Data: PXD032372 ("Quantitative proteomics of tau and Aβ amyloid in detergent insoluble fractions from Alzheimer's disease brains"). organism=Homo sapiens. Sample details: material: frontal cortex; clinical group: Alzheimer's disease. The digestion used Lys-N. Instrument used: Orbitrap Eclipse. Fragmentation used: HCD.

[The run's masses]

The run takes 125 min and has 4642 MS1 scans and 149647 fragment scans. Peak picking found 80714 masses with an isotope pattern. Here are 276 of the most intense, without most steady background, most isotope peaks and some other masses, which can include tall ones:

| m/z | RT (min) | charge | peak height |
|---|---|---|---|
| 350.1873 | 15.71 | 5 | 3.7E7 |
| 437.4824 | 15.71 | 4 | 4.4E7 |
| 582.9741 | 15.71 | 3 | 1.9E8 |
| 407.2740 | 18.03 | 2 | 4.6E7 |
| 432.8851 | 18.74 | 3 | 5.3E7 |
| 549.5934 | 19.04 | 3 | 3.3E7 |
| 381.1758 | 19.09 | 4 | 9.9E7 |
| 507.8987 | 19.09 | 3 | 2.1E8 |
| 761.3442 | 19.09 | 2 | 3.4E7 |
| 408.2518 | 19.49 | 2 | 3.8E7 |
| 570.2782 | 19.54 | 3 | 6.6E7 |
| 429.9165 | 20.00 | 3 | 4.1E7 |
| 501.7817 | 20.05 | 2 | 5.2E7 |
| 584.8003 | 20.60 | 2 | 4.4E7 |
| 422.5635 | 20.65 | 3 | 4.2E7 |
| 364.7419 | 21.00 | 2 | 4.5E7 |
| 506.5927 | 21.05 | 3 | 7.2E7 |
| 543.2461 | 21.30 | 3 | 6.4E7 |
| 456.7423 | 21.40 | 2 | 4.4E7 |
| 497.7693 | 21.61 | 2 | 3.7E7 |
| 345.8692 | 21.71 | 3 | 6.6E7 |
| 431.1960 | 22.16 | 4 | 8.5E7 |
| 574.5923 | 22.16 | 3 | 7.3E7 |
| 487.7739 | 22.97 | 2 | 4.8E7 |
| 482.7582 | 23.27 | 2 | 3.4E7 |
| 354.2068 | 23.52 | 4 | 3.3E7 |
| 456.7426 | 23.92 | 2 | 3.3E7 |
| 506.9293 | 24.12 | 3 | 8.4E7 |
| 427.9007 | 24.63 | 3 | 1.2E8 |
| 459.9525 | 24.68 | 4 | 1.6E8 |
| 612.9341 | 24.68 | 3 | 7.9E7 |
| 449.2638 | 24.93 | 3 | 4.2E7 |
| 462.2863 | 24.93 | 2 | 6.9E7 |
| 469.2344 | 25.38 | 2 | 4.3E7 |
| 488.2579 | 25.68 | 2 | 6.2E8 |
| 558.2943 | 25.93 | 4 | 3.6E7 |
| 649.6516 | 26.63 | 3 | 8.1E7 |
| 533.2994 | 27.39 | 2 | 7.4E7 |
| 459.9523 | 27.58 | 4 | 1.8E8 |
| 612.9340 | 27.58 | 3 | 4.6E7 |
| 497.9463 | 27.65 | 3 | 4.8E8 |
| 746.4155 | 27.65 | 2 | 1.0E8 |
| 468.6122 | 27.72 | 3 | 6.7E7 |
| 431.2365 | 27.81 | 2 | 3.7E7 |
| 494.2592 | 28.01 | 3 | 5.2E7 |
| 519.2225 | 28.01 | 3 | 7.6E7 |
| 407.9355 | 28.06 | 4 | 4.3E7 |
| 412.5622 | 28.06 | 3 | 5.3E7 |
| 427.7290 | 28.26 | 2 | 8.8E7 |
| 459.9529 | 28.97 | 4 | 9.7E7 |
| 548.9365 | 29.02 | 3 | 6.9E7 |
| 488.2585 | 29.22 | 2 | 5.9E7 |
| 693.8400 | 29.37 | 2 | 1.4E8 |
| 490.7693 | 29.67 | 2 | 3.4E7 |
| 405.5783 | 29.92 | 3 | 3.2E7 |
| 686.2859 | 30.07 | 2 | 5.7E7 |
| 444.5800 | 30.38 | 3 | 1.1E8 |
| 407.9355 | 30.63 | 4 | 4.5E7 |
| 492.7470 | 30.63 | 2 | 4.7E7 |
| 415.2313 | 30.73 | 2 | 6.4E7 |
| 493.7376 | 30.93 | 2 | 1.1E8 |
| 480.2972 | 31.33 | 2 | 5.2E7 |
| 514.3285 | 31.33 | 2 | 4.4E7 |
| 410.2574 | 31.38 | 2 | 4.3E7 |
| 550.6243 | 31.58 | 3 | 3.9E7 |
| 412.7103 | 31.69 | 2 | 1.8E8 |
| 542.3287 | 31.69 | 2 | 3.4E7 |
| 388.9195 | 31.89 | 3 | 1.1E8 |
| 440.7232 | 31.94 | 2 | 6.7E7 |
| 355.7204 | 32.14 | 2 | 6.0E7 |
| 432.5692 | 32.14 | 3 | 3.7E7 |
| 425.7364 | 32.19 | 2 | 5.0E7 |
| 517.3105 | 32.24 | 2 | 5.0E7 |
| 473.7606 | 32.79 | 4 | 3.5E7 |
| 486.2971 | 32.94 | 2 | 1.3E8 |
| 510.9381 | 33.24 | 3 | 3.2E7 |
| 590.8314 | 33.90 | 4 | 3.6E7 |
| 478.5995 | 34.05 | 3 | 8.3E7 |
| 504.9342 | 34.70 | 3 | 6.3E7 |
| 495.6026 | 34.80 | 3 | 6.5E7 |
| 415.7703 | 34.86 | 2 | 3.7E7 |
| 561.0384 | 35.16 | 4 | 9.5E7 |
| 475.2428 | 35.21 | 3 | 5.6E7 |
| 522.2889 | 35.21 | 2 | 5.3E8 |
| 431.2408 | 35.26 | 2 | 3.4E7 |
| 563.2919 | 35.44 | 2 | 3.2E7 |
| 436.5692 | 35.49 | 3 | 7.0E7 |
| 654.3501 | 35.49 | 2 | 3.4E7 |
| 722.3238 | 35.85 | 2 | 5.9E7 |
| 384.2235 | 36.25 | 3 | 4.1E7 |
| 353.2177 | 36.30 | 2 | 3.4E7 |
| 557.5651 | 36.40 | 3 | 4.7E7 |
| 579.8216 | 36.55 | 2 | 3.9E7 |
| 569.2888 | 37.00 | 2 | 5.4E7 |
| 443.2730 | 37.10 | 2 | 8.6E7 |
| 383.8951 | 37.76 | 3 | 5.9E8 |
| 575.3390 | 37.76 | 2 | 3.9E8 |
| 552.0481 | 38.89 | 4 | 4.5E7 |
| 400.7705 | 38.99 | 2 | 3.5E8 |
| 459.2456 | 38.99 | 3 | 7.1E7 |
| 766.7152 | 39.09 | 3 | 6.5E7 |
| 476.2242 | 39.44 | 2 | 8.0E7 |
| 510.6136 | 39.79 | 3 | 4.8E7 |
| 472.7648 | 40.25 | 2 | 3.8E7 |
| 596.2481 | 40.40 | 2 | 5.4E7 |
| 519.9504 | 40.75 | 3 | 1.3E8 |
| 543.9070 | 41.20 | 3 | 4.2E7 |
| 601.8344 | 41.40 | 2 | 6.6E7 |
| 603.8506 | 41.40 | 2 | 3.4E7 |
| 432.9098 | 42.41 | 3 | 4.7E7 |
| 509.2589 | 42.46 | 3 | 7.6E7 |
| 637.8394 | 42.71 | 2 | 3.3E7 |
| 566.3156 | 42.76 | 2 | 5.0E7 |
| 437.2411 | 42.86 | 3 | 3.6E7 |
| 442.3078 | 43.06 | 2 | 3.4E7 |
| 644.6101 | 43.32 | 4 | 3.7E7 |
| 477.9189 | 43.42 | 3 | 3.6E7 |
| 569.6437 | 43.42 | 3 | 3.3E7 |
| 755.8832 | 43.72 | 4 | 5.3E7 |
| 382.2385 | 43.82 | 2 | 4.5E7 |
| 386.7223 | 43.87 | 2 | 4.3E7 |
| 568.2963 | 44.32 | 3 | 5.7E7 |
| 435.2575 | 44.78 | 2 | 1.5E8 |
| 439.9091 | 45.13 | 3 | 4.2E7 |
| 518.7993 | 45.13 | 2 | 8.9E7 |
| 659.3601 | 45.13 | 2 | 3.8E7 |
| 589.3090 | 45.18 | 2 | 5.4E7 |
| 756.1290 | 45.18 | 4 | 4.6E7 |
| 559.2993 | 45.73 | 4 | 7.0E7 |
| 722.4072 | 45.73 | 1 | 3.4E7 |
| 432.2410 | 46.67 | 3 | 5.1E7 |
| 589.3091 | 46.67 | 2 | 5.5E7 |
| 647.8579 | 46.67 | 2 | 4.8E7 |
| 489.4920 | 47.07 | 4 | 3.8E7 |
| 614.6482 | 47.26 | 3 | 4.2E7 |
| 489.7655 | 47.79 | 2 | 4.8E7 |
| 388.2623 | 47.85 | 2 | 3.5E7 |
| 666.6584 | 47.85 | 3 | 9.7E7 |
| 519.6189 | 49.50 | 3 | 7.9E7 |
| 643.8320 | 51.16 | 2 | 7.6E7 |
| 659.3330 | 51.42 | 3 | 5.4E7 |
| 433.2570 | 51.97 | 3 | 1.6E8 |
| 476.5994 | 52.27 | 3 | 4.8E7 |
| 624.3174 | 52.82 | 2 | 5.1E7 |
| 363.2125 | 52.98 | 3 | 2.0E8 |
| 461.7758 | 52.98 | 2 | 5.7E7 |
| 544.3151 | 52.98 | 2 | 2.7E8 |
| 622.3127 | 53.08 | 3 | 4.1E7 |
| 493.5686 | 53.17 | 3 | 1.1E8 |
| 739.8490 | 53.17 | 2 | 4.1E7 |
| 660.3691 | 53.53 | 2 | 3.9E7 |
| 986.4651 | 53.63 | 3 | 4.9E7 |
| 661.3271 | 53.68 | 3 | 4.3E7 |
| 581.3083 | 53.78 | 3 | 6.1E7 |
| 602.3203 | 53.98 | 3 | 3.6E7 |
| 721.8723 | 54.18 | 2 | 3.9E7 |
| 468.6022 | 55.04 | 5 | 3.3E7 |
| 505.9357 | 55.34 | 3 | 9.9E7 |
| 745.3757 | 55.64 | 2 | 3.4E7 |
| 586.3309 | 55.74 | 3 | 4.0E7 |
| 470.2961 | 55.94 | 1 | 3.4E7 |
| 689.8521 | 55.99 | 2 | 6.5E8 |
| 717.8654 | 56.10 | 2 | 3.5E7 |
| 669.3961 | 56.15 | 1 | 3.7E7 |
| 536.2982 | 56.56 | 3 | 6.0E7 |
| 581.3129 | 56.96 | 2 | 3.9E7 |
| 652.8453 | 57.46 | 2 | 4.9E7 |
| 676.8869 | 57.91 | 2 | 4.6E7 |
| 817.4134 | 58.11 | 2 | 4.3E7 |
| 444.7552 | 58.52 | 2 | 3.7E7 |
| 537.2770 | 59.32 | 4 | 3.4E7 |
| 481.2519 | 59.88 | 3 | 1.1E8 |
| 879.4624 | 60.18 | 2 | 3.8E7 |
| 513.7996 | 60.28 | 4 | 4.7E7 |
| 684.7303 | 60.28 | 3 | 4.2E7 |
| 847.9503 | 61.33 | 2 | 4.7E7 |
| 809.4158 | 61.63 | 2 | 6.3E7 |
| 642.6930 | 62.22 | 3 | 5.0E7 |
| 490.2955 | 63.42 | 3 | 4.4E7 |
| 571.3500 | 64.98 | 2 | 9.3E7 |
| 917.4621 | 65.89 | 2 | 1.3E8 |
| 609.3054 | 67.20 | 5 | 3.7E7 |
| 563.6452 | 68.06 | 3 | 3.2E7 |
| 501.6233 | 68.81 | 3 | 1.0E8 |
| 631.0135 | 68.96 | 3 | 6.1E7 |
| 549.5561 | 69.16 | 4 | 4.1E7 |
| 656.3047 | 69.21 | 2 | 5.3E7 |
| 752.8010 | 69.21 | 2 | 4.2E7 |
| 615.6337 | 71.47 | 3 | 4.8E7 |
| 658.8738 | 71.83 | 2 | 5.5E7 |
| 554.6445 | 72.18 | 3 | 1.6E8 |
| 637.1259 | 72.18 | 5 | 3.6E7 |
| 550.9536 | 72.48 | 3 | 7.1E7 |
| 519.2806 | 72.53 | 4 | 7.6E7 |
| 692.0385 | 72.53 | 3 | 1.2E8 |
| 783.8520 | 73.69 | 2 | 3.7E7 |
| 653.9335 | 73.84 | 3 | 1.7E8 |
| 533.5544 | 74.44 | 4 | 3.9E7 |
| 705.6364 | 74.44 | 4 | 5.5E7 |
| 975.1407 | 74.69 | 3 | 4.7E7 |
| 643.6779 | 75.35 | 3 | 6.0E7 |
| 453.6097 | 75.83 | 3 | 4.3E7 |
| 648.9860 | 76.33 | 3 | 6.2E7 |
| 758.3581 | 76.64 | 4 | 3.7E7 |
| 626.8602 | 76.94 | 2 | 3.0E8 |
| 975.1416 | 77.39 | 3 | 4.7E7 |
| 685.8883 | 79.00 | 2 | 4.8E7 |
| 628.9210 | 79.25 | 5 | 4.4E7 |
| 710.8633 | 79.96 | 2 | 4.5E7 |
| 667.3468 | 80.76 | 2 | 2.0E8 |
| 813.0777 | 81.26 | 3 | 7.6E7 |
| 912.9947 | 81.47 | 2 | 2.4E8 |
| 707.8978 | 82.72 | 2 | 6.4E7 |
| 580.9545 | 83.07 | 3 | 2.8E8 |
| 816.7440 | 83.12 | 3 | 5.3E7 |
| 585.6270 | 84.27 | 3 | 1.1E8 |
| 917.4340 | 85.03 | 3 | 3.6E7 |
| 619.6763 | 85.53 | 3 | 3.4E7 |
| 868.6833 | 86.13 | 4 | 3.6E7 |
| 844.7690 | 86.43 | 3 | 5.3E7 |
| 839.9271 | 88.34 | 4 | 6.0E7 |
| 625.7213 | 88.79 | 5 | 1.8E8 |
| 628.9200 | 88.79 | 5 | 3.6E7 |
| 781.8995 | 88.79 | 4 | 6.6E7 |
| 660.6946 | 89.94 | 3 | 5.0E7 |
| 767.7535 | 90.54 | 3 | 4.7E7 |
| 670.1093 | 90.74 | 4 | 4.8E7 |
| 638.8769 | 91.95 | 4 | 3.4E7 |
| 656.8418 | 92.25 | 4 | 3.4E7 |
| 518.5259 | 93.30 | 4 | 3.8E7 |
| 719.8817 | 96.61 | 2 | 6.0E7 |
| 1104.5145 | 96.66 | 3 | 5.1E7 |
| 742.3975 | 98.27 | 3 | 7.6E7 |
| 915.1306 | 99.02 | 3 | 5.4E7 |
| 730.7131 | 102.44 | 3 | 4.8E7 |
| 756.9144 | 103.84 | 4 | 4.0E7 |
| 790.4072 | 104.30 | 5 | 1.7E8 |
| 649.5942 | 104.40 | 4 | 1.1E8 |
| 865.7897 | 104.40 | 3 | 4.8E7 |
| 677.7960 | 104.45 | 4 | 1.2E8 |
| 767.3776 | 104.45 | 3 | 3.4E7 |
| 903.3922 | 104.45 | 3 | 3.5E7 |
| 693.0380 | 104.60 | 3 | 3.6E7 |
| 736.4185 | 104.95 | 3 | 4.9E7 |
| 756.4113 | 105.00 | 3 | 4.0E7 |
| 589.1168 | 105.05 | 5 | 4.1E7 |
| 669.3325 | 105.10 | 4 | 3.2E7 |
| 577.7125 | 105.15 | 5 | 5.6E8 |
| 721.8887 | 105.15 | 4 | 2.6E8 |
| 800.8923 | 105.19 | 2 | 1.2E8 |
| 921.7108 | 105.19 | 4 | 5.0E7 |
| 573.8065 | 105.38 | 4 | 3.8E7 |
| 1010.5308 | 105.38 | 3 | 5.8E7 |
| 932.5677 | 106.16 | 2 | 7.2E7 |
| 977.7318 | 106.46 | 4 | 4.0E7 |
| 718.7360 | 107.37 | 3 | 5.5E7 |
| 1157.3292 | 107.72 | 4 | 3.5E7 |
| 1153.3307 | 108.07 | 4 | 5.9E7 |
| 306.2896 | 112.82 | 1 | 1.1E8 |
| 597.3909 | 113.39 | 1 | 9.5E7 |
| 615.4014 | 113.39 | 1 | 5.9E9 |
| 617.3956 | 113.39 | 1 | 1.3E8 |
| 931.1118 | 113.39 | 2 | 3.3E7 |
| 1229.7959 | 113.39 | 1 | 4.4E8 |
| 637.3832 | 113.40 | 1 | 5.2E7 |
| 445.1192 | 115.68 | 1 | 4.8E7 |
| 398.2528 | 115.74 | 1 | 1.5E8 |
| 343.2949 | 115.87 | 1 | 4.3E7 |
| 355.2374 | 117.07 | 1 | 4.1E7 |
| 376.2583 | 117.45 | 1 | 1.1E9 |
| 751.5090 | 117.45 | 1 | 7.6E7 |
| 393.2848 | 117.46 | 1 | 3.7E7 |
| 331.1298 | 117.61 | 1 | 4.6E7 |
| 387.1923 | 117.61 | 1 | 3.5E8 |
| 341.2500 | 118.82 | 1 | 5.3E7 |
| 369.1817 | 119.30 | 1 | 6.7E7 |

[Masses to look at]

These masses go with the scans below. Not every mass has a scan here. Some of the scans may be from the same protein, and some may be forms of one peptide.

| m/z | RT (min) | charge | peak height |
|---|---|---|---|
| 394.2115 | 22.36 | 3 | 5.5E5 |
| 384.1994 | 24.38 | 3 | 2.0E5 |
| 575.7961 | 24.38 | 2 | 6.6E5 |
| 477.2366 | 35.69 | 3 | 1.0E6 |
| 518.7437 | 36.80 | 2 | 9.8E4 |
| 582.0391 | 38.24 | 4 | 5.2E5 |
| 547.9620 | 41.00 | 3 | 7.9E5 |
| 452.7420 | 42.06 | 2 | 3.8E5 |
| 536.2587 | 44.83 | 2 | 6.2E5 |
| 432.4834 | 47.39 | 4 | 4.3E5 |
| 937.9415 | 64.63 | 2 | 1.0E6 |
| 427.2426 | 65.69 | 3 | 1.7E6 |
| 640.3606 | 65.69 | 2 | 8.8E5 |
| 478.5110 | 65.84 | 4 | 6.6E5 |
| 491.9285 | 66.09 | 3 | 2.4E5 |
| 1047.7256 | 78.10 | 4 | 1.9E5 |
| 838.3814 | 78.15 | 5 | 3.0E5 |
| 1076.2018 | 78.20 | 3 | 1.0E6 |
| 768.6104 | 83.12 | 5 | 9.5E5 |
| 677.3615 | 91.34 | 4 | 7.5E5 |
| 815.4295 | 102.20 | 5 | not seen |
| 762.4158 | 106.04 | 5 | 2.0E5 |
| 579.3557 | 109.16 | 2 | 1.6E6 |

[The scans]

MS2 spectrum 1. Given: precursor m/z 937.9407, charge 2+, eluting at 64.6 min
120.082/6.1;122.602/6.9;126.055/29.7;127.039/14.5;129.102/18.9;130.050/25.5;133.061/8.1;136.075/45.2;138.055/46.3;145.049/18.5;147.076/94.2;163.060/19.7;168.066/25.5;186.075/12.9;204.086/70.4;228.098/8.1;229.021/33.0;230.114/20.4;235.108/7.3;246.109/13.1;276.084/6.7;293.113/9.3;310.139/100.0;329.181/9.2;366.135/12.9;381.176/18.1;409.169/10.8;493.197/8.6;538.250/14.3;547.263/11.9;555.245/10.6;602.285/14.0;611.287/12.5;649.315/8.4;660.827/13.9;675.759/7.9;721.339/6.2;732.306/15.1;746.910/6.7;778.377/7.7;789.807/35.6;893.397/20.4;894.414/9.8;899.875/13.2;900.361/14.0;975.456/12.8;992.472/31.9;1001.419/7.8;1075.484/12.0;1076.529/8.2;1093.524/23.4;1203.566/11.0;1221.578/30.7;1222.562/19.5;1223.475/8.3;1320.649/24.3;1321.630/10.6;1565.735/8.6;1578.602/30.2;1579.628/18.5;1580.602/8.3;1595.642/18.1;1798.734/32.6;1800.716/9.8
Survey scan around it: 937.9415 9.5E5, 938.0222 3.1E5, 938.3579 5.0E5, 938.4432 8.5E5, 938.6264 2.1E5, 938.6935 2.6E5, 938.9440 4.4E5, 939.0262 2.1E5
Peak assignments: 147.076 = y1+ +Q; 310.139 = y2+ +Y; 381.176 = y3+ +A; 555.245 = y5+ +SS; 778.377 = b7+; 893.397 = b8+ +D; 992.472 = b9+ +V; 1093.524 = b10+ +T; 547.263 = b10++; 1221.578 = b11+ +Q; 611.287 = b11++; 1320.649 = b12+ +V; 660.827 = b12++; 1565.735 = b15+ +SSA; 130.050 = y1-NH3+; 293.113 = y2-NH3+; 975.456 = b9-NH3+; 1075.484 = b10-H2O+; 538.250 = b10-H2O++; 1203.566 = b11-H2O+; 602.285 = b11-H2O++; 228.098 = int. SSA-H2O; 230.114 = int. TQ; 235.108 = int. AY; 246.109 = int. SSA; 329.181 = int. VTQ; 409.169 = int. SSAY; 493.197 = int. TFED; 120.082 = Imm-F; 136.075 = Imm-Y
Shortlist:
1. KNASTFEDVTQVSSAYQ 99%

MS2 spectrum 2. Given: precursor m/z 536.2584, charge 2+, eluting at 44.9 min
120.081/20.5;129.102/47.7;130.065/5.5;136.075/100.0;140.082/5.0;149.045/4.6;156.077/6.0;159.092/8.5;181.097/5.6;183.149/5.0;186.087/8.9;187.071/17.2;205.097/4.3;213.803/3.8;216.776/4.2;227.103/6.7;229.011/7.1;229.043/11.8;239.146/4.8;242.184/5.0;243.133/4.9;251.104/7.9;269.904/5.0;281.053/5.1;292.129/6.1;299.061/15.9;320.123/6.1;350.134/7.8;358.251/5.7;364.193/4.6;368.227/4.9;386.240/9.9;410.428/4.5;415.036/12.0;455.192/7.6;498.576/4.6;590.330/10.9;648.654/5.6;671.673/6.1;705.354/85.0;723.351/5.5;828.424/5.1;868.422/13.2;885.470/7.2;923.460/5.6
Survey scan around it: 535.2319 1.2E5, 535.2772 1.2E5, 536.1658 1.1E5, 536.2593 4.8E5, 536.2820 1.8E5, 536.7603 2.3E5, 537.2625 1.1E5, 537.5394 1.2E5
Peak assignments: 386.240 = b4+; 590.330 = b6+ +GF; 705.354 = b7+ +D; 868.422 = b8+ +Y; 186.087 = y2-H2O+; 187.071 = y2-NH3+; 350.134 = y3-NH3+; 368.227 = b4-H2O+; 205.097 = int. GF; 292.129 = int. YQ; 320.123 = int. GFD; 120.081 = Imm-F; 136.075 = Imm-Y
Shortlist:
1. KSAVGFDYQG 90%

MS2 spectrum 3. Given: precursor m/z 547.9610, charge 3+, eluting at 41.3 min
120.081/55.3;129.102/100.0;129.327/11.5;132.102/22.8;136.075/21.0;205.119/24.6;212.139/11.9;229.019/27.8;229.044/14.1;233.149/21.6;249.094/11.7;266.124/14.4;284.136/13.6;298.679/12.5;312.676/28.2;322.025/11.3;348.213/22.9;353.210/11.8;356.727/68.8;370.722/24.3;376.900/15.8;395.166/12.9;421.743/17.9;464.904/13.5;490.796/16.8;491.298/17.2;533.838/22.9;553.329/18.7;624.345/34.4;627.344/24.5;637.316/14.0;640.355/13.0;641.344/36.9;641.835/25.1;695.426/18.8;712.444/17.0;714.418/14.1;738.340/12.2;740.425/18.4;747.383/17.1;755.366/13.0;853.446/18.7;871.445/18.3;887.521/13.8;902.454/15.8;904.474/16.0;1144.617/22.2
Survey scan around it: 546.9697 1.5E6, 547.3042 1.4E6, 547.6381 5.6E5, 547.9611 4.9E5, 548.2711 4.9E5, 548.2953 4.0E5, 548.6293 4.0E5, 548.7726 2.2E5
Peak assignments: 132.102 = y1+ +L; 233.149 = y2+ +T; 755.366 = y6+; 902.454 = y7+ +F; 370.722 = b6++; 887.521 = b7+ +F; 1144.617 = b9+ +QE; 641.344 = b10++ +H; 738.340 = y6-NH3+; 624.345 = b5-NH3+; 312.676 = b5-NH3++; 747.383 = b12-NH3++; 395.166 = int. QEH; 120.081 = Imm-F
Shortlist:
1. KLRENVFQEHQTL 99%

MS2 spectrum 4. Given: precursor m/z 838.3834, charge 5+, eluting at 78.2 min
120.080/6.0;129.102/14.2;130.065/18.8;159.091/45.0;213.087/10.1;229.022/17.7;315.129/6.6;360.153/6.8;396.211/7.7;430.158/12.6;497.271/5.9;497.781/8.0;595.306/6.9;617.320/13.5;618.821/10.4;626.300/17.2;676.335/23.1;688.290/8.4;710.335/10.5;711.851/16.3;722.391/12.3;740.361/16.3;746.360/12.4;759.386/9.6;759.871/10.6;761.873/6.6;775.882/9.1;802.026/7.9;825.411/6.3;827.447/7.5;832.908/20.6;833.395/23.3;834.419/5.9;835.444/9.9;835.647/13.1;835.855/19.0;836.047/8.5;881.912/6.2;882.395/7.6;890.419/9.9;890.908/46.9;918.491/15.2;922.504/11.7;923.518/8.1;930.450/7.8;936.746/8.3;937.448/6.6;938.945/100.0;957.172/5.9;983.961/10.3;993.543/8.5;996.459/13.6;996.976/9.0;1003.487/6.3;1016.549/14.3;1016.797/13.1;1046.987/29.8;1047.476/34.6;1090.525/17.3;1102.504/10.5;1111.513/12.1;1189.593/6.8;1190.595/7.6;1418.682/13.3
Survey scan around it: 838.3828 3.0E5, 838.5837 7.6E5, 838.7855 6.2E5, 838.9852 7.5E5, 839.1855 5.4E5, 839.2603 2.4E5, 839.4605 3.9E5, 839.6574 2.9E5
Peak assignments: 617.320 = y5+; 746.360 = y6+ +E; 1003.487 = y8+ +EK; 1090.525 = y9+ +S; 1189.593 = y10+ +V; 595.306 = y10++; 1418.682 = y12+ +ND; 759.386 = y13++ +V; 832.908 = y14++ +F; 890.419 = y15++ +D; 938.945 = y16++ +P; 626.300 = y16+++; 996.459 = y17++ +D; 1046.987 = y18++ +T; 1111.513 = y19++ +E; 722.391 = b8+; 922.504 = b10+ +SI; 993.543 = b11+ +A; 497.271 = b11++; 618.821 = b13++ +QD; 676.335 = b14++ +D; 711.851 = b15++ +A; 740.361 = b16++ +G; 775.882 = b17++ +A; 833.395 = b18++ +D; 890.908 = b19++ +D; 983.961 = b20++ +W; 1102.504 = y19-H2O++; 396.211 = b9-H2O++; 881.912 = b19-H2O++; 882.395 = b19-NH3++; 213.087 = int. DP; 315.129 = int. AQD; 360.153 = int. PDF; 430.158 = int. AQDD; 688.290 = int. PDFVND; 120.080 = Imm-F; 159.091 = Imm-W; 1190.595 = y10+ isotope
Shortlist:
1. KASAGHAVSIAQDDAGADDWETDPDFVNDVSEKEQRWGA 99%

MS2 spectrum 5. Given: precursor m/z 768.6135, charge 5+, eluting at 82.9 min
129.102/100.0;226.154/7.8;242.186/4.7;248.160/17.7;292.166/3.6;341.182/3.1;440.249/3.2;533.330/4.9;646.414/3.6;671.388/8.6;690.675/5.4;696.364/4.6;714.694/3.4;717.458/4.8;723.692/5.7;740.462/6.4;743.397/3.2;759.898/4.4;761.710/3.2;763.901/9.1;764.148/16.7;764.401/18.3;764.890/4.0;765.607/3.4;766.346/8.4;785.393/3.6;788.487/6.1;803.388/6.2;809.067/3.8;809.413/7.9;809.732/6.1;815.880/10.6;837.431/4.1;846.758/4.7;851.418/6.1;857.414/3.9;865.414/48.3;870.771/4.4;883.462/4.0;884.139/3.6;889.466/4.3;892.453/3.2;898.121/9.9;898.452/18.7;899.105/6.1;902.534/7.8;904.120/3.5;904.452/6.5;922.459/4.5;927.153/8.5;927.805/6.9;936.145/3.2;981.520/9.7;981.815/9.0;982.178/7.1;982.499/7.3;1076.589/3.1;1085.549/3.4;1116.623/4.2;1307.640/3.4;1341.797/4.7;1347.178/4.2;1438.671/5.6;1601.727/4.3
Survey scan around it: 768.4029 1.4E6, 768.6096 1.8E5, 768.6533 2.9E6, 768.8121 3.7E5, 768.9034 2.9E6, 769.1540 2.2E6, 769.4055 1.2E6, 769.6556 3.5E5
Peak assignments: no ion series assigned
Shortlist: unknown

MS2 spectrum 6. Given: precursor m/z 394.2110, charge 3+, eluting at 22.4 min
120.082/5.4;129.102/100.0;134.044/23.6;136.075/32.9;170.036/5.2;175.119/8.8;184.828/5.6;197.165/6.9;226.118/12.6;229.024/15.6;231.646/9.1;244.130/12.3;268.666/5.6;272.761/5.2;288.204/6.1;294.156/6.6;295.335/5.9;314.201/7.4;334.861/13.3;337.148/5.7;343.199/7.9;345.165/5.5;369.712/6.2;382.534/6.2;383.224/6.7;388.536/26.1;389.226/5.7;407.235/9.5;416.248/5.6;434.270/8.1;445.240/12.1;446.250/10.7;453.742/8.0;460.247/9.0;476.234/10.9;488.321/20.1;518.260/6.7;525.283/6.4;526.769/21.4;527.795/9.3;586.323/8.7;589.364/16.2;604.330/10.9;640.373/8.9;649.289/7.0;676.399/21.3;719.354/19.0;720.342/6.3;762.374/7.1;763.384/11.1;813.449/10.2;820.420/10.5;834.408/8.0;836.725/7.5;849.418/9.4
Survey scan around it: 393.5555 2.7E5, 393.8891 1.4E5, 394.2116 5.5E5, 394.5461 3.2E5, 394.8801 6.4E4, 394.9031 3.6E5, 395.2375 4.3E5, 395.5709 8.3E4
Peak assignments: 134.044 = y1+ +D; 476.234 = y4+ +DKV; 604.330 = y5+ +K; 719.354 = y6+ +D; 445.240 = y8++ +GI; 526.769 = y9++ +Y; 820.420 = b7+; 343.199 = y3-H2O+; 586.323 = y5-H2O+; 294.156 = y5-NH3++; 518.260 = y9-NH3++; 388.536 = precursor-NH3+++; 136.075 = Imm-Y
Shortlist:
1. KYGIDKDKVD 99%

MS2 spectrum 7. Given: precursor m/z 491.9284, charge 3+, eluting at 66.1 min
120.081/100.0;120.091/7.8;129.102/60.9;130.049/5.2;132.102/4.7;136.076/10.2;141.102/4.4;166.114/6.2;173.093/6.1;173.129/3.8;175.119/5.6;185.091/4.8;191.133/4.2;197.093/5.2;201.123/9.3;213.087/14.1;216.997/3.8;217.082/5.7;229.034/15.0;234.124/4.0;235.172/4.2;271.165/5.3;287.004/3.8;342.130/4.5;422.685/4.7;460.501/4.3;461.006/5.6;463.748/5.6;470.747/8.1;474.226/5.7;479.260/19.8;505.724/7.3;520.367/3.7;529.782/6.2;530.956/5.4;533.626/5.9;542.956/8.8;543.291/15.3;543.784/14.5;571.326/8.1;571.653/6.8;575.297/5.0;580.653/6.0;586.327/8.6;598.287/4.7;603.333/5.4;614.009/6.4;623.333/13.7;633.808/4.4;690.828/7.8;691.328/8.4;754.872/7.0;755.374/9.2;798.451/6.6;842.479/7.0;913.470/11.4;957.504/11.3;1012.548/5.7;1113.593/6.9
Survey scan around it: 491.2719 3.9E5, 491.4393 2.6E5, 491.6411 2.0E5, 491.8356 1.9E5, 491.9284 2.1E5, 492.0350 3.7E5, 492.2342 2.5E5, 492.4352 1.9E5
Peak assignments: no ion series assigned
Shortlist: none found

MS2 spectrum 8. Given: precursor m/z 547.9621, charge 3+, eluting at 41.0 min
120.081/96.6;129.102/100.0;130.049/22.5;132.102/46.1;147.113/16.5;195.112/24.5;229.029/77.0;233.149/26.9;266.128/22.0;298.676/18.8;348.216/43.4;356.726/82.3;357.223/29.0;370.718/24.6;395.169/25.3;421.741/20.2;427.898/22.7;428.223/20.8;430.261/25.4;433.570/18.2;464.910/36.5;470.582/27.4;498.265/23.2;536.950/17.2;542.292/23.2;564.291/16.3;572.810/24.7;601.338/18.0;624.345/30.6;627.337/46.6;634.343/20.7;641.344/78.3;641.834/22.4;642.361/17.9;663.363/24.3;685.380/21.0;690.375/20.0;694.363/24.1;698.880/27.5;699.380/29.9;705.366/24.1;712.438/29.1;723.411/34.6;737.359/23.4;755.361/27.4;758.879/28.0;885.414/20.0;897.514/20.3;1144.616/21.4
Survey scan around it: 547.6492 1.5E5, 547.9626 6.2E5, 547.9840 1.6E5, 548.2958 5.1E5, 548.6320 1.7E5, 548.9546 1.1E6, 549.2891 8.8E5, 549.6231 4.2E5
The same precursor as scan 3 and at about the same time. The peaks in common include scan 3's b6++, b9+, b10++, y1+, y2+ and y6+.
Peak assignments: 132.102 = y1+ +L; 233.149 = y2+ +T; 498.265 = y4+ +HQ; 755.361 = y6+ +QE; 370.718 = b6++; 1144.616 = b9+ +FQE; 572.810 = b9++; 641.344 = b10++ +H; 705.366 = b11++ +Q; 737.359 = y6-H2O+; 885.414 = y7-NH3+; 624.345 = b5-NH3+; 723.411 = b6-NH3+; 564.291 = b9-NH3++; 542.292 = precursor-NH3+++; 395.169 = int. QEH; 120.081 = Imm-F
Shortlist:
1. KLRENVFQEHQTL 99%

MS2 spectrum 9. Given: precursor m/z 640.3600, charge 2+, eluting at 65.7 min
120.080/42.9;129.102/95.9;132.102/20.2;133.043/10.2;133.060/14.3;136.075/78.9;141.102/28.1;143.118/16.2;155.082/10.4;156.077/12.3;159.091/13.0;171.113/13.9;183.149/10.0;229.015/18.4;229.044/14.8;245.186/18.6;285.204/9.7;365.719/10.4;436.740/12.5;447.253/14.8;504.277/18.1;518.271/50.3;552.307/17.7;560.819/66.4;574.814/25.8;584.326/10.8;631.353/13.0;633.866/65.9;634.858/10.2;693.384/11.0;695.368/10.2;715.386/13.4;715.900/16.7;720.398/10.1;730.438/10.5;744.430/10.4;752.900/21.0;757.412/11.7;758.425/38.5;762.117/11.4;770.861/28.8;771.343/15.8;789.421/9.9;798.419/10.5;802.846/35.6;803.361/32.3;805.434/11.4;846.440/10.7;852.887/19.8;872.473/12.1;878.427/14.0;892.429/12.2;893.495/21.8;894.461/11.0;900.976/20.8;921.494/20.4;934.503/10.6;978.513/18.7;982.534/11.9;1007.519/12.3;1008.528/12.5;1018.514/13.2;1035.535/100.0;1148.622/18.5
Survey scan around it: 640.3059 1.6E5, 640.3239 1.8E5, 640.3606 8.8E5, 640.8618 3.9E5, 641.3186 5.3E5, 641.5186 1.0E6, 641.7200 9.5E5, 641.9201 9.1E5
Peak assignments: 132.102 = y1+ +L; 245.186 = y2+ +L; 894.461 = y9+; 285.204 = b2+ +KR; 758.425 = b7+; 921.494 = b8+ +Y; 978.513 = b9+ +G; 1035.535 = b10+ +G; 518.271 = b10++; 1148.622 = b11+ +L; 574.814 = b11++; 1018.514 = b10-NH3+; 730.438 = a7+; 893.495 = a8+; 631.353 = precursor-H2O++; 120.080 = Imm-F; 136.075 = Imm-Y
Shortlist:
1. KRTPFGAYGGLL 99%

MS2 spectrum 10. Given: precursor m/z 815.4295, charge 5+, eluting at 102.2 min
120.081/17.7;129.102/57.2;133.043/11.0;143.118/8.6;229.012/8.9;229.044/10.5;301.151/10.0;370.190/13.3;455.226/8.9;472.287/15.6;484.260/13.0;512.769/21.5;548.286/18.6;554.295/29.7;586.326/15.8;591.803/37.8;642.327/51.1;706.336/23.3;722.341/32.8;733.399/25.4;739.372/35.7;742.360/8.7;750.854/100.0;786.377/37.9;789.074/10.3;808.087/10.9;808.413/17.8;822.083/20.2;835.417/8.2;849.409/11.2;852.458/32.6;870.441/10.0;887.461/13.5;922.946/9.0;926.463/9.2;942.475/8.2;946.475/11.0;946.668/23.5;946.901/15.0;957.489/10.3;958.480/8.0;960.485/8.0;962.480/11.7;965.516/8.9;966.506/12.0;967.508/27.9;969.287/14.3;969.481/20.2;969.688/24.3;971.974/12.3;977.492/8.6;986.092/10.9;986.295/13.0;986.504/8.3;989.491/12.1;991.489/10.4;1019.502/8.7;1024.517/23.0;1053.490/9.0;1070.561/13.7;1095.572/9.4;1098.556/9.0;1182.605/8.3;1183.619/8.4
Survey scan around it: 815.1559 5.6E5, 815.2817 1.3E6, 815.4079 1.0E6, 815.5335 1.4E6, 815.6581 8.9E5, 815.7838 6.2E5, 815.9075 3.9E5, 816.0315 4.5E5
Peak assignments: 706.336 = y12++; 887.461 = y25+++; 957.489 = b10+; 1070.561 = b11+ +L; 946.475 = y17-NH3++; 989.491 = y18-H2O++; 133.043 = Imm-C(cam)
Shortlist:
1. KILDVGC[+57.0215]GGGLLTEPLGRLGASVIGIDPVDENIKTAQC[+57.0215]H 60%
2. something else 40%

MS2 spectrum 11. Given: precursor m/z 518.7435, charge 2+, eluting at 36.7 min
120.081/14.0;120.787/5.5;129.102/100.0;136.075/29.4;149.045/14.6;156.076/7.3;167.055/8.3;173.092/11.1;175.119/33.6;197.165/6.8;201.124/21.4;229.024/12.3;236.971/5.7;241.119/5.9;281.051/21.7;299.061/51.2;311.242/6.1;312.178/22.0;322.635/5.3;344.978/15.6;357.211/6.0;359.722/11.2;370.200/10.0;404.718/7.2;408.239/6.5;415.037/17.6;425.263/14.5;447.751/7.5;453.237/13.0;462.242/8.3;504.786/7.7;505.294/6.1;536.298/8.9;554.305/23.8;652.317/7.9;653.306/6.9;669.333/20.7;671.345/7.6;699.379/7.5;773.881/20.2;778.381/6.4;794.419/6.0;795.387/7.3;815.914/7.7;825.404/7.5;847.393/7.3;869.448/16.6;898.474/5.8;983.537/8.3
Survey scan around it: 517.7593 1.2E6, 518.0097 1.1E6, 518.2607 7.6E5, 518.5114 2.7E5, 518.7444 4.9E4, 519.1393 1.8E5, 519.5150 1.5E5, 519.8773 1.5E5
Peak assignments: no ion series assigned
Shortlist: no confident match
Part of the spectrum fits: KEVSM[+15.9949]DDHKLSLDELHR [z=4] - 175.119 = y1+; 312.178 = y2+; 357.211 = b3+; 425.263 = y3+; 554.305 = y4+; 669.333 = y5+; 869.448 = y7+

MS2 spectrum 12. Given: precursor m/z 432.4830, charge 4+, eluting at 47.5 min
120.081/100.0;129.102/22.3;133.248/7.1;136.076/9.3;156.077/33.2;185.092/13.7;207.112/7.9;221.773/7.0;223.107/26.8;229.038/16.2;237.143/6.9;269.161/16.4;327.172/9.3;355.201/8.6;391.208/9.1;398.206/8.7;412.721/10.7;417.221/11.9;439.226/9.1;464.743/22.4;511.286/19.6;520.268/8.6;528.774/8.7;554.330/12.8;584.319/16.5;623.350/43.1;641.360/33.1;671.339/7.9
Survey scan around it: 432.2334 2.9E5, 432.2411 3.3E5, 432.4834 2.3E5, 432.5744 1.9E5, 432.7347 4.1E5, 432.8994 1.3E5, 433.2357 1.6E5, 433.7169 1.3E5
Peak assignments: no ion series assigned
Shortlist: unidentified

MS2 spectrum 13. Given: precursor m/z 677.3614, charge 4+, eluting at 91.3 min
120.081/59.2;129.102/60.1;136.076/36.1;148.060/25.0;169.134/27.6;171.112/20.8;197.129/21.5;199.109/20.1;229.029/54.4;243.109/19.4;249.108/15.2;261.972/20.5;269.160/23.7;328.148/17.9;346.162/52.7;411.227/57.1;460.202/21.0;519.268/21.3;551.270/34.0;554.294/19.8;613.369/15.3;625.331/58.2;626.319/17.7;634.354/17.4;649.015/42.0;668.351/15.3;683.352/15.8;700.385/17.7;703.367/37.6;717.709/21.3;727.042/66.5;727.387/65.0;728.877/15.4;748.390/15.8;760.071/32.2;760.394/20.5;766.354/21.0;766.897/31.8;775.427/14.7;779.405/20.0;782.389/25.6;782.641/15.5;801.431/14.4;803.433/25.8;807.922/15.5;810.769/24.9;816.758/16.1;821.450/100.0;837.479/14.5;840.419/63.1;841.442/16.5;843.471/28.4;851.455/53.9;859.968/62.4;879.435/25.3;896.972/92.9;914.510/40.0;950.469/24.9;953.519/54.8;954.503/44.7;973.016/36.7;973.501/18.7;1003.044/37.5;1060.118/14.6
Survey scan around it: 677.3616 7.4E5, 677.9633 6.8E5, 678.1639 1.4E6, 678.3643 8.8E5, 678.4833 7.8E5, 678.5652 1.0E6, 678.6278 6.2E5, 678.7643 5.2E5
Peak assignments: 148.060 = y1+ +E; 249.108 = y2+ +T; 346.162 = y3+ +P; 460.202 = y4+ +N; 129.102 = b2++ +KK; 613.369 = b5+ +NEI; 843.471 = b7+ +MV; 914.510 = b8+ +A; 766.897 = b13++; 840.419 = b14++ +F; 896.972 = b15++ +L; 953.519 = b16++ +I; 1003.044 = b17++ +V; 328.148 = y3-H2O+; 782.389 = y7-H2O+; 973.016 = y17-NH3++; 727.387 = b6-NH3+; 120.081 = Imm-F; 136.076 = Imm-Y
Shortlist:
1. KKNEIMVAPDKDYFLIVIQNPTE at M+1 98%

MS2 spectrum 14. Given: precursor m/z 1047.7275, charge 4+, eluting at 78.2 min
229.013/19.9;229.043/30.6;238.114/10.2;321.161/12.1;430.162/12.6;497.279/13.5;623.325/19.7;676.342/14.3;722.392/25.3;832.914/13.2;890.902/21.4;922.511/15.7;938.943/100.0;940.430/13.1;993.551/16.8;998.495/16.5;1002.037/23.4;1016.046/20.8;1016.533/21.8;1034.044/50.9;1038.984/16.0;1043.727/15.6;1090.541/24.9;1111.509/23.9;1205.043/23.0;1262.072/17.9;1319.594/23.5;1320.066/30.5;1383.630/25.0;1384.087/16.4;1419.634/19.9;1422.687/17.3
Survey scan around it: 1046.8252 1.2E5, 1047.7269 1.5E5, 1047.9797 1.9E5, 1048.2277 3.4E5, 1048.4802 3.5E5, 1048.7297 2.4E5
The same neutral mass as scan 4, in a different charge state and at about the same time. Recurring here: that scan's b11+, b11++, b14++, b19++, y9+, y14++, y16++ and y19++.
Peak assignments: 1090.541 = y9+; 832.914 = y14++; 938.943 = y16++ +PD; 1111.509 = y19++ +ETD; 1262.072 = y21++ +DW; 1319.594 = y22++ +D; 623.325 = b7+; 722.392 = b8+ +V; 922.511 = b10+ +SI; 993.551 = b11+ +A; 497.279 = b11++; 676.342 = b14++ +QDD; 1422.687 = b15+ +A; 890.902 = b19++; 1205.043 = b24++
Shortlist:
1. KASAGHAVSIAQDDAGADDWETDPDFVNDVSEKEQRWGA 90%

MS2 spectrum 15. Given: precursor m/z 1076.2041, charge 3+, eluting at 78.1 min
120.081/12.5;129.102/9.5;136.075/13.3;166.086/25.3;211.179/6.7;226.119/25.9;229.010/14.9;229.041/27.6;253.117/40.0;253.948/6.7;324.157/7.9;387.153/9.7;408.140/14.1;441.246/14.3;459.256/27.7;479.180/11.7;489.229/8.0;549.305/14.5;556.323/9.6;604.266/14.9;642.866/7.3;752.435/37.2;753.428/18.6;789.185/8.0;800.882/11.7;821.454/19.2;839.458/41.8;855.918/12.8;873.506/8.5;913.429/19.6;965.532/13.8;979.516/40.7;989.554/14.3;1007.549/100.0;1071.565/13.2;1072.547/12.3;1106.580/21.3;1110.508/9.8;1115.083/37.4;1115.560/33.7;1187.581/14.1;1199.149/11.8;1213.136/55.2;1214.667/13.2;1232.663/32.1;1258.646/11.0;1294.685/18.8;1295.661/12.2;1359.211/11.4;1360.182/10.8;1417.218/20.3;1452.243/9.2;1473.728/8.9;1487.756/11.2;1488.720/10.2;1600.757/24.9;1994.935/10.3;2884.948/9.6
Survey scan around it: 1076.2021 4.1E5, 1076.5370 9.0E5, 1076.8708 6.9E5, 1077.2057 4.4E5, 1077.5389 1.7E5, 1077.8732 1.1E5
Peak assignments: 166.086 = y1+ +F; 253.117 = y2+ +S; 324.157 = y3+ +A; 1994.935 = y18+; 1110.508 = y20++ +PQ; 459.256 = b4+; 752.435 = b7+ +PPV; 839.458 = b8+ +S; 1007.549 = b10+ +PA; 1232.663 = b12+ +PQ; 979.516 = b18++; 1071.565 = b20++ +PS; 1115.083 = b21++ +S; 1213.136 = b23++ +PV; 1294.685 = b24++ +Y; 1359.211 = b25++ +E; 1452.243 = b27++ +DA; 1487.756 = b28++ +A; 441.246 = b4-H2O+; 821.454 = b8-H2O+; 989.554 = b10-H2O+; 1214.667 = b12-H2O+; 1106.580 = b21-NH3++; 226.119 = int. PQ; 387.153 = int. EDAA; 408.140 = int. YED; 479.180 = int. YEDA; 549.305 = int. PPVSPA; 604.266 = int. PVYED; 120.081 = Imm-F; 136.075 = Imm-Y
Shortlist:
1. KTQTPPVSPAPQPTEERLPSSPVYEDAASF 90%

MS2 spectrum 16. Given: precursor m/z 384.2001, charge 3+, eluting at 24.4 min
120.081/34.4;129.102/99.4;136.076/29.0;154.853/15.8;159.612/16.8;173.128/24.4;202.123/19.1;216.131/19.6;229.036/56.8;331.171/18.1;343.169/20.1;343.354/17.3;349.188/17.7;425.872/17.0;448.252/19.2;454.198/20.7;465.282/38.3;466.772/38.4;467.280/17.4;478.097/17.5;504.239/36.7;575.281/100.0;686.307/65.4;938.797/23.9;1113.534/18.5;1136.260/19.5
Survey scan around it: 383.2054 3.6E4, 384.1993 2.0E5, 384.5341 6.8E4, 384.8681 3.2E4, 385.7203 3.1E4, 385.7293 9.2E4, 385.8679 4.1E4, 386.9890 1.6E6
Peak assignments: 504.239 = y4+; 575.281 = y5+ +A; 349.188 = b3+ +KYG; 448.252 = b4+ +V; 686.307 = y6-NH3+; 343.169 = y6-H2O++; 331.171 = b3-H2O+; 136.076 = Imm-Y
Shortlist:
1. KYGVQADRVD 90%

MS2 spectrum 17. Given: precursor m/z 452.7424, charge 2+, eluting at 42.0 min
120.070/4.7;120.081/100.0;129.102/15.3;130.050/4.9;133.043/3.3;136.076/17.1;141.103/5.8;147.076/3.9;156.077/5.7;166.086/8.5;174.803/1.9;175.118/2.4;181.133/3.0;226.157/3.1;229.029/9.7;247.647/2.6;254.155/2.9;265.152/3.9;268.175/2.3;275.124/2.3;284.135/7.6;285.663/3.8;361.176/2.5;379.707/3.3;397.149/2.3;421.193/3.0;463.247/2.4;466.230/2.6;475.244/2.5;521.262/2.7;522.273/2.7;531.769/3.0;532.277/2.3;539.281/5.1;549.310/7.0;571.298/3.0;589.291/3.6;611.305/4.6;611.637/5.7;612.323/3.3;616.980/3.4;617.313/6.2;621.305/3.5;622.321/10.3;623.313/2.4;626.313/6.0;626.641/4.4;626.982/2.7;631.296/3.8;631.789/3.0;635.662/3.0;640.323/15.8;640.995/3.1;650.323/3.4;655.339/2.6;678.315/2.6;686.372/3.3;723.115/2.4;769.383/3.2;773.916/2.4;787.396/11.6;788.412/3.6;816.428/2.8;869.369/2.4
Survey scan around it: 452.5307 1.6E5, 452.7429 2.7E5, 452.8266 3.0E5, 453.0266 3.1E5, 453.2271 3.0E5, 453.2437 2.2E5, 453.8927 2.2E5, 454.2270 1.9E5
Peak assignments: 265.152 = y2+ +FV; 226.157 = b2+ +KP; 539.281 = b5+ +SPE; 640.323 = b6+ +T; 787.396 = b7+ +F; 521.262 = b5-H2O+; 622.321 = b6-H2O+; 623.313 = b6-NH3+; 769.383 = b7-H2O+; 120.081 = Imm-F
Shortlist:
1. KPSPETFV 95%

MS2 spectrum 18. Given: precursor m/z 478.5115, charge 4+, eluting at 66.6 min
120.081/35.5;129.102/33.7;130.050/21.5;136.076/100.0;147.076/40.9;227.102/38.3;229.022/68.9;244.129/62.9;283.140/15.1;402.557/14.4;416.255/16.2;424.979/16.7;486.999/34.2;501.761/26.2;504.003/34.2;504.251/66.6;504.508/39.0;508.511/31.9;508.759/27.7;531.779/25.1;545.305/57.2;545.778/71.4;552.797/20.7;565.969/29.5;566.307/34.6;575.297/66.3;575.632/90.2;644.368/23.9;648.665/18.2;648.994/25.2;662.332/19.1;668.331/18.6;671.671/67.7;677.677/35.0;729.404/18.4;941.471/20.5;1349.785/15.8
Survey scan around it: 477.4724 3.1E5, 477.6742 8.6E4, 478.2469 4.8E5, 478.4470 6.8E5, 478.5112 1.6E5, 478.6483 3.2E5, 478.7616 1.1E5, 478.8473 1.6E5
Peak assignments: 147.076 = y1+ +Q; 416.255 = y3+ +LR; 545.305 = y4+ +E; 644.368 = y5+ +V; 552.797 = b10++; 130.050 = y1-NH3+; 283.140 = int. PAN; 120.081 = Imm-F; 136.076 = Imm-Y
Shortlist:
1. KGRYGLFPANYVELRQ 90%

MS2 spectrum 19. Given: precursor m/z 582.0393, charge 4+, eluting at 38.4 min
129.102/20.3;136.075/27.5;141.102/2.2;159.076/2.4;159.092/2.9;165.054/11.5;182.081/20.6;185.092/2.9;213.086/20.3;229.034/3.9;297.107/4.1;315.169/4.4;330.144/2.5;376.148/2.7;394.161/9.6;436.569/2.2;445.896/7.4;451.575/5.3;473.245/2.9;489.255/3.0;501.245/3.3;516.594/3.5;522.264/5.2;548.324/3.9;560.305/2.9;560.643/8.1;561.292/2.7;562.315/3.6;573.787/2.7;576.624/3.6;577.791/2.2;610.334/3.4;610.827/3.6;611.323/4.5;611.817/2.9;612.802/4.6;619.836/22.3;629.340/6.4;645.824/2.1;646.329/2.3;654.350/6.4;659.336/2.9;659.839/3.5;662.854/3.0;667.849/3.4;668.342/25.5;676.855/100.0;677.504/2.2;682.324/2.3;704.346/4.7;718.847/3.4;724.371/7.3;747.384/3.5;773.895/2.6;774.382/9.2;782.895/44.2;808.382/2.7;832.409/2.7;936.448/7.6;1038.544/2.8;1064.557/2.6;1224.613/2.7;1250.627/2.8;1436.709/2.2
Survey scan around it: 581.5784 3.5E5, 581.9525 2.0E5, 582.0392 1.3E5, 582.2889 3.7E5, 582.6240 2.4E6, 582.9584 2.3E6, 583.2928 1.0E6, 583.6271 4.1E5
Peak assignments: 489.255 = y3+ +QRW; 704.346 = y5+ +SQ; 832.409 = y6+ +Q; 473.245 = y7++ +L; 654.350 = y10++ +KYA; 436.569 = y10+++; 573.787 = b9++; 747.384 = b12++ +YAL; 645.824 = y10-NH3++; 682.324 = b11-NH3++; 577.791 = precursor-NH3++++; 136.075 = Imm-Y; 159.092 = Imm-W; 646.329 = y10-NH3++ isotope
Shortlist:
1. KISREEC[+57.0215]DKYALQSQQRW 90%
Probably mixed in: KGEWKPRQIDNPDY [z=3] - 182.081 = y1+; 297.107 = y2+; 315.169 = b3+; 394.161 = y3+; 501.245 = b4+; 629.340 = b5+

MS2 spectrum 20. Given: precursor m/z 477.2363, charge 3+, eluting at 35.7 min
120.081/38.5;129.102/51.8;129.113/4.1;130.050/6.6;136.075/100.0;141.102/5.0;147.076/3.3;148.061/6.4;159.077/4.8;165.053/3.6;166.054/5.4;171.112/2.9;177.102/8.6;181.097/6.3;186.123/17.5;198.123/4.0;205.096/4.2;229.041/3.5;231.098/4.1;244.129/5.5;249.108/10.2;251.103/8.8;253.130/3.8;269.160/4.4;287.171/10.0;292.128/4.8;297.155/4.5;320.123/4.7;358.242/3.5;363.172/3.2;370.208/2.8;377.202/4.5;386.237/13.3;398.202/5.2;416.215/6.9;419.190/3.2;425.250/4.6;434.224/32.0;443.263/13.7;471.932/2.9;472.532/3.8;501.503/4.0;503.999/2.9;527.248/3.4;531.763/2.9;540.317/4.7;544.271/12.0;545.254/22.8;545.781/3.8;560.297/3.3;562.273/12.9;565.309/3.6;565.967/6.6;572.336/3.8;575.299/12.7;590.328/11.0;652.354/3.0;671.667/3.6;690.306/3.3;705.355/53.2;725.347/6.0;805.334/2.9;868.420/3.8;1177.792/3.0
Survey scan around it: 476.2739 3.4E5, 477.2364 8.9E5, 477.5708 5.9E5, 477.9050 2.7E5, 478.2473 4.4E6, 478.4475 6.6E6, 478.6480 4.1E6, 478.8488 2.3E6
Compared with scan 2, the neutral mass is about 358.18 Da heavier. The peaks in common include scan 2's b4+, b6+, b7+ and b8+.
Peak assignments: 148.061 = y1+ +E; 249.108 = y2+ +T; 377.202 = y3+ +K; 434.224 = y4+ +G; 562.273 = y5+ +Q; 725.347 = y6+ +Y; 363.172 = y6++; 287.171 = b3+ +KSA; 386.237 = b4+ +V; 443.263 = b5+ +G; 590.328 = b6+ +F; 705.355 = b7+ +D; 868.420 = b8+ +Y; 527.248 = b10++ +QG; 130.050 = y1-H2O+; 231.098 = y2-H2O+; 416.215 = y4-H2O+; 544.271 = y5-H2O+; 545.254 = y5-NH3+; 198.123 = b2-H2O+; 269.160 = b3-H2O+; 425.250 = b5-H2O+; 358.242 = a4+; 159.077 = int. SA; 171.112 = int. AV; 177.102 = int. GF-CO; 186.123 = int. GK; 205.096 = int. GF; 292.128 = int. YQ; 320.123 = int. GFD; 419.190 = int. VGFD; 120.081 = Imm-F; 136.075 = Imm-Y
Shortlist:
1. KSAVGFDYQGKTE 99%

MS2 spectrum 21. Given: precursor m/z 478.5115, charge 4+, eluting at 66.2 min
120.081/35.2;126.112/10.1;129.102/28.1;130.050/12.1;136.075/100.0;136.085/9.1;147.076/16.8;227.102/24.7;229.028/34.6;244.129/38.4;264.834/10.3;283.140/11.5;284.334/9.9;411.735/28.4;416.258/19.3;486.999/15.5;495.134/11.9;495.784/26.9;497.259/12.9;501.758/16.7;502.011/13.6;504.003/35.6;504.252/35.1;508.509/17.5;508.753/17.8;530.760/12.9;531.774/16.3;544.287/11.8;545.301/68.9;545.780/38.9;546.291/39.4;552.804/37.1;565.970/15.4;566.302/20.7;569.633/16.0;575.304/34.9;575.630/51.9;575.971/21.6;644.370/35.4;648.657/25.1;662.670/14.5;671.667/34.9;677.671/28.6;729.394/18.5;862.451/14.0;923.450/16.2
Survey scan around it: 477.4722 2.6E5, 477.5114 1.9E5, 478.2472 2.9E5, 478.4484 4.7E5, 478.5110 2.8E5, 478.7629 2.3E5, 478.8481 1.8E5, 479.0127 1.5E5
The same precursor as scan 18 and at about the same time. Recurring here: that scan's b10++, y1+, y3+, y4+ and y5+.
Peak assignments: 147.076 = y1+ +Q; 416.258 = y3+ +LR; 545.301 = y4+ +E; 644.370 = y5+ +V; 575.971 = y14+++; 411.735 = b7++; 495.784 = b9++ +PA; 552.804 = b10++ +N; 130.050 = y1-NH3+; 544.287 = b10-NH3++; 283.140 = int. PAN; 120.081 = Imm-F; 136.075 = Imm-Y
Shortlist:
1. KGRYGLFPANYVELRQ 99%

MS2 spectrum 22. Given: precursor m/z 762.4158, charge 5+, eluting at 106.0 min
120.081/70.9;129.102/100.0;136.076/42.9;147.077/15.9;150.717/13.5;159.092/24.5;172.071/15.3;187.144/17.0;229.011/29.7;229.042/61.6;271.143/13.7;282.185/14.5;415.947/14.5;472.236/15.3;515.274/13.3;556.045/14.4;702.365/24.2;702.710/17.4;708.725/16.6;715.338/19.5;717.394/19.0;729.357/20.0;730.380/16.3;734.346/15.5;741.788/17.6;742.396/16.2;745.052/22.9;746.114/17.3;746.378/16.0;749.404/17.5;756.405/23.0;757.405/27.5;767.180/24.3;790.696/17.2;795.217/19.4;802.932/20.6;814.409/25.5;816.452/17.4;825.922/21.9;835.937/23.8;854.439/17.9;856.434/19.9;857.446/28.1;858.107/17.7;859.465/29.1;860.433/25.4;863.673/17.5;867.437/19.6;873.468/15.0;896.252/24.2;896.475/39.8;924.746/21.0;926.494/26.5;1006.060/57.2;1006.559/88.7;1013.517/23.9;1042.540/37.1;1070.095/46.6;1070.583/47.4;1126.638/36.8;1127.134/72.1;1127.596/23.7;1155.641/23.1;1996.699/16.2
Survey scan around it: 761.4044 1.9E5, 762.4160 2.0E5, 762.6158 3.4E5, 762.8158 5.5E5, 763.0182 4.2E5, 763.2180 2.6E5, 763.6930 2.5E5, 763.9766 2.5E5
Peak assignments: 1006.060 = y19++; 1070.095 = y20++ +Q; 1126.638 = y21++ +L; 856.434 = b8+; 472.236 = b9++ +S; 1042.540 = b10+ +V; 1155.641 = b11+ +I; 729.357 = b14++ +MGN; 136.076 = Imm-Y; 1006.559 = y19++ isotope; 1127.134 = y21++ isotope
Shortlist:
1. KVSPETVDSVIMGNVLQSSSDAIYLARHVGLRVGIP 60%
2. something else 40%

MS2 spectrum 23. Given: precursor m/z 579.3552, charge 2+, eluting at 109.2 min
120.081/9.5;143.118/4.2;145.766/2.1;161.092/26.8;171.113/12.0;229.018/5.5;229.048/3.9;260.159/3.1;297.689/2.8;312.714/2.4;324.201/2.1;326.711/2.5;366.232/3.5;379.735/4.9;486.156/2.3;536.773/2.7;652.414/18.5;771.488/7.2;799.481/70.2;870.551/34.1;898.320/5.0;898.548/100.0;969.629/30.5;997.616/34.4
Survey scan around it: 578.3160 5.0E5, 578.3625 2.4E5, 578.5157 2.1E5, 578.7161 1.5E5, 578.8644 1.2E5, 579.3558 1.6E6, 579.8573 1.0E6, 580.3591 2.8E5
Peak assignments: 161.092 = y2+ +AA; 260.159 = y3+ +V; 652.414 = b6+; 326.711 = b6++; 799.481 = b7+ +F; 898.548 = b8+ +V; 997.616 = b9+ +V; 771.488 = a7+; 870.551 = a8+; 143.118 = int. VA-CO; 171.113 = int. VA; 120.081 = Imm-F
Shortlist:
1. [+42.0106]-ALLRGVFVVAA 90%

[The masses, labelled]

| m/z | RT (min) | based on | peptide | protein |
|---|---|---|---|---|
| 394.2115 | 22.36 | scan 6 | KYGIDKDKVD | CTTN |
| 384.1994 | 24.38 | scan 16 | KYGVQADRVD | CTTN |
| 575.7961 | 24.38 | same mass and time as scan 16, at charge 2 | KYGVQADRVD | CTTN |
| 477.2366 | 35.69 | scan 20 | KSAVGFDYQGKTE | CTTN |
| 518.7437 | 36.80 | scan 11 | unknown | - |
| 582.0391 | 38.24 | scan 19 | KISREEC[+57.0215]DKYALQSQQRW | ACAA2 |
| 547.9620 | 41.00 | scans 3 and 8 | KLRENVFQEHQTL | CTTN |
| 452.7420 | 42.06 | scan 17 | KPSPETFV | HSD17B12 |
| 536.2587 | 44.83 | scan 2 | KSAVGFDYQG | CTTN |
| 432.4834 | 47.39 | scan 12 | unknown | - |
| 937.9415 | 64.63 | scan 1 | KNASTFEDVTQVSSAYQ | CTTN |
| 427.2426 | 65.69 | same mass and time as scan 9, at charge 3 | KRTPFGAYGGLL | ACAA2 |
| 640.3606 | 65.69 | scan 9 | KRTPFGAYGGLL | ACAA2 |
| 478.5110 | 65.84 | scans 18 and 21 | KGRYGLFPANYVELRQ | CTTN |
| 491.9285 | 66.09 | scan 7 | unknown | - |
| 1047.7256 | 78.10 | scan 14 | KASAGHAVSIAQDDAGADDWETDPDFVNDVSEKEQRWGA | CTTN |
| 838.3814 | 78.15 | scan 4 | KASAGHAVSIAQDDAGADDWETDPDFVNDVSEKEQRWGA | CTTN |
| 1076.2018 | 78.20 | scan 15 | KTQTPPVSPAPQPTEERLPSSPVYEDAASF | CTTN |
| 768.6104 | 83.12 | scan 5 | unknown | - |
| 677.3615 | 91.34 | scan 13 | KKNEIMVAPDKDYFLIVIQNPTE at M+1 | DYNLRB1 |
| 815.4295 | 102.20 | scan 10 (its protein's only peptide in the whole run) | KILDVGC[+57.0215]GGGLLTEPLGRLGASVIGIDPVDENIKTAQC[+57.0215]H (uncertain) | COQ3, if the peptide is right (rests on one peptide) |
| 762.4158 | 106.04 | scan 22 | KVSPETVDSVIMGNVLQSSSDAIYLARHVGLRVGIP (uncertain) | ACAA2, if the peptide is right |
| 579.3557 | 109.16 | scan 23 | [+42.0106]-ALLRGVFVVAA | ACAA2 |

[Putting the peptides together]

- Scans 1, 2, 3, 4, 6, 8, 14, 15, 16, 18, 20 and 21: 9 peptides of Src substrate cortactin (CTTN, Q14247). These scans cover residues 3-41, 57-69, 161-183, 198-207, 319-335, 398-427 and 535-550 of its 550 residues.
- Scans 9, 19 and 23: 3 peptides of 3-ketoacyl-CoA thiolase, mitochondrial (ACAA2, P42765). These scans cover residues 2-24 and 173-190 of its 397 residues. Scan 22 may belong here too.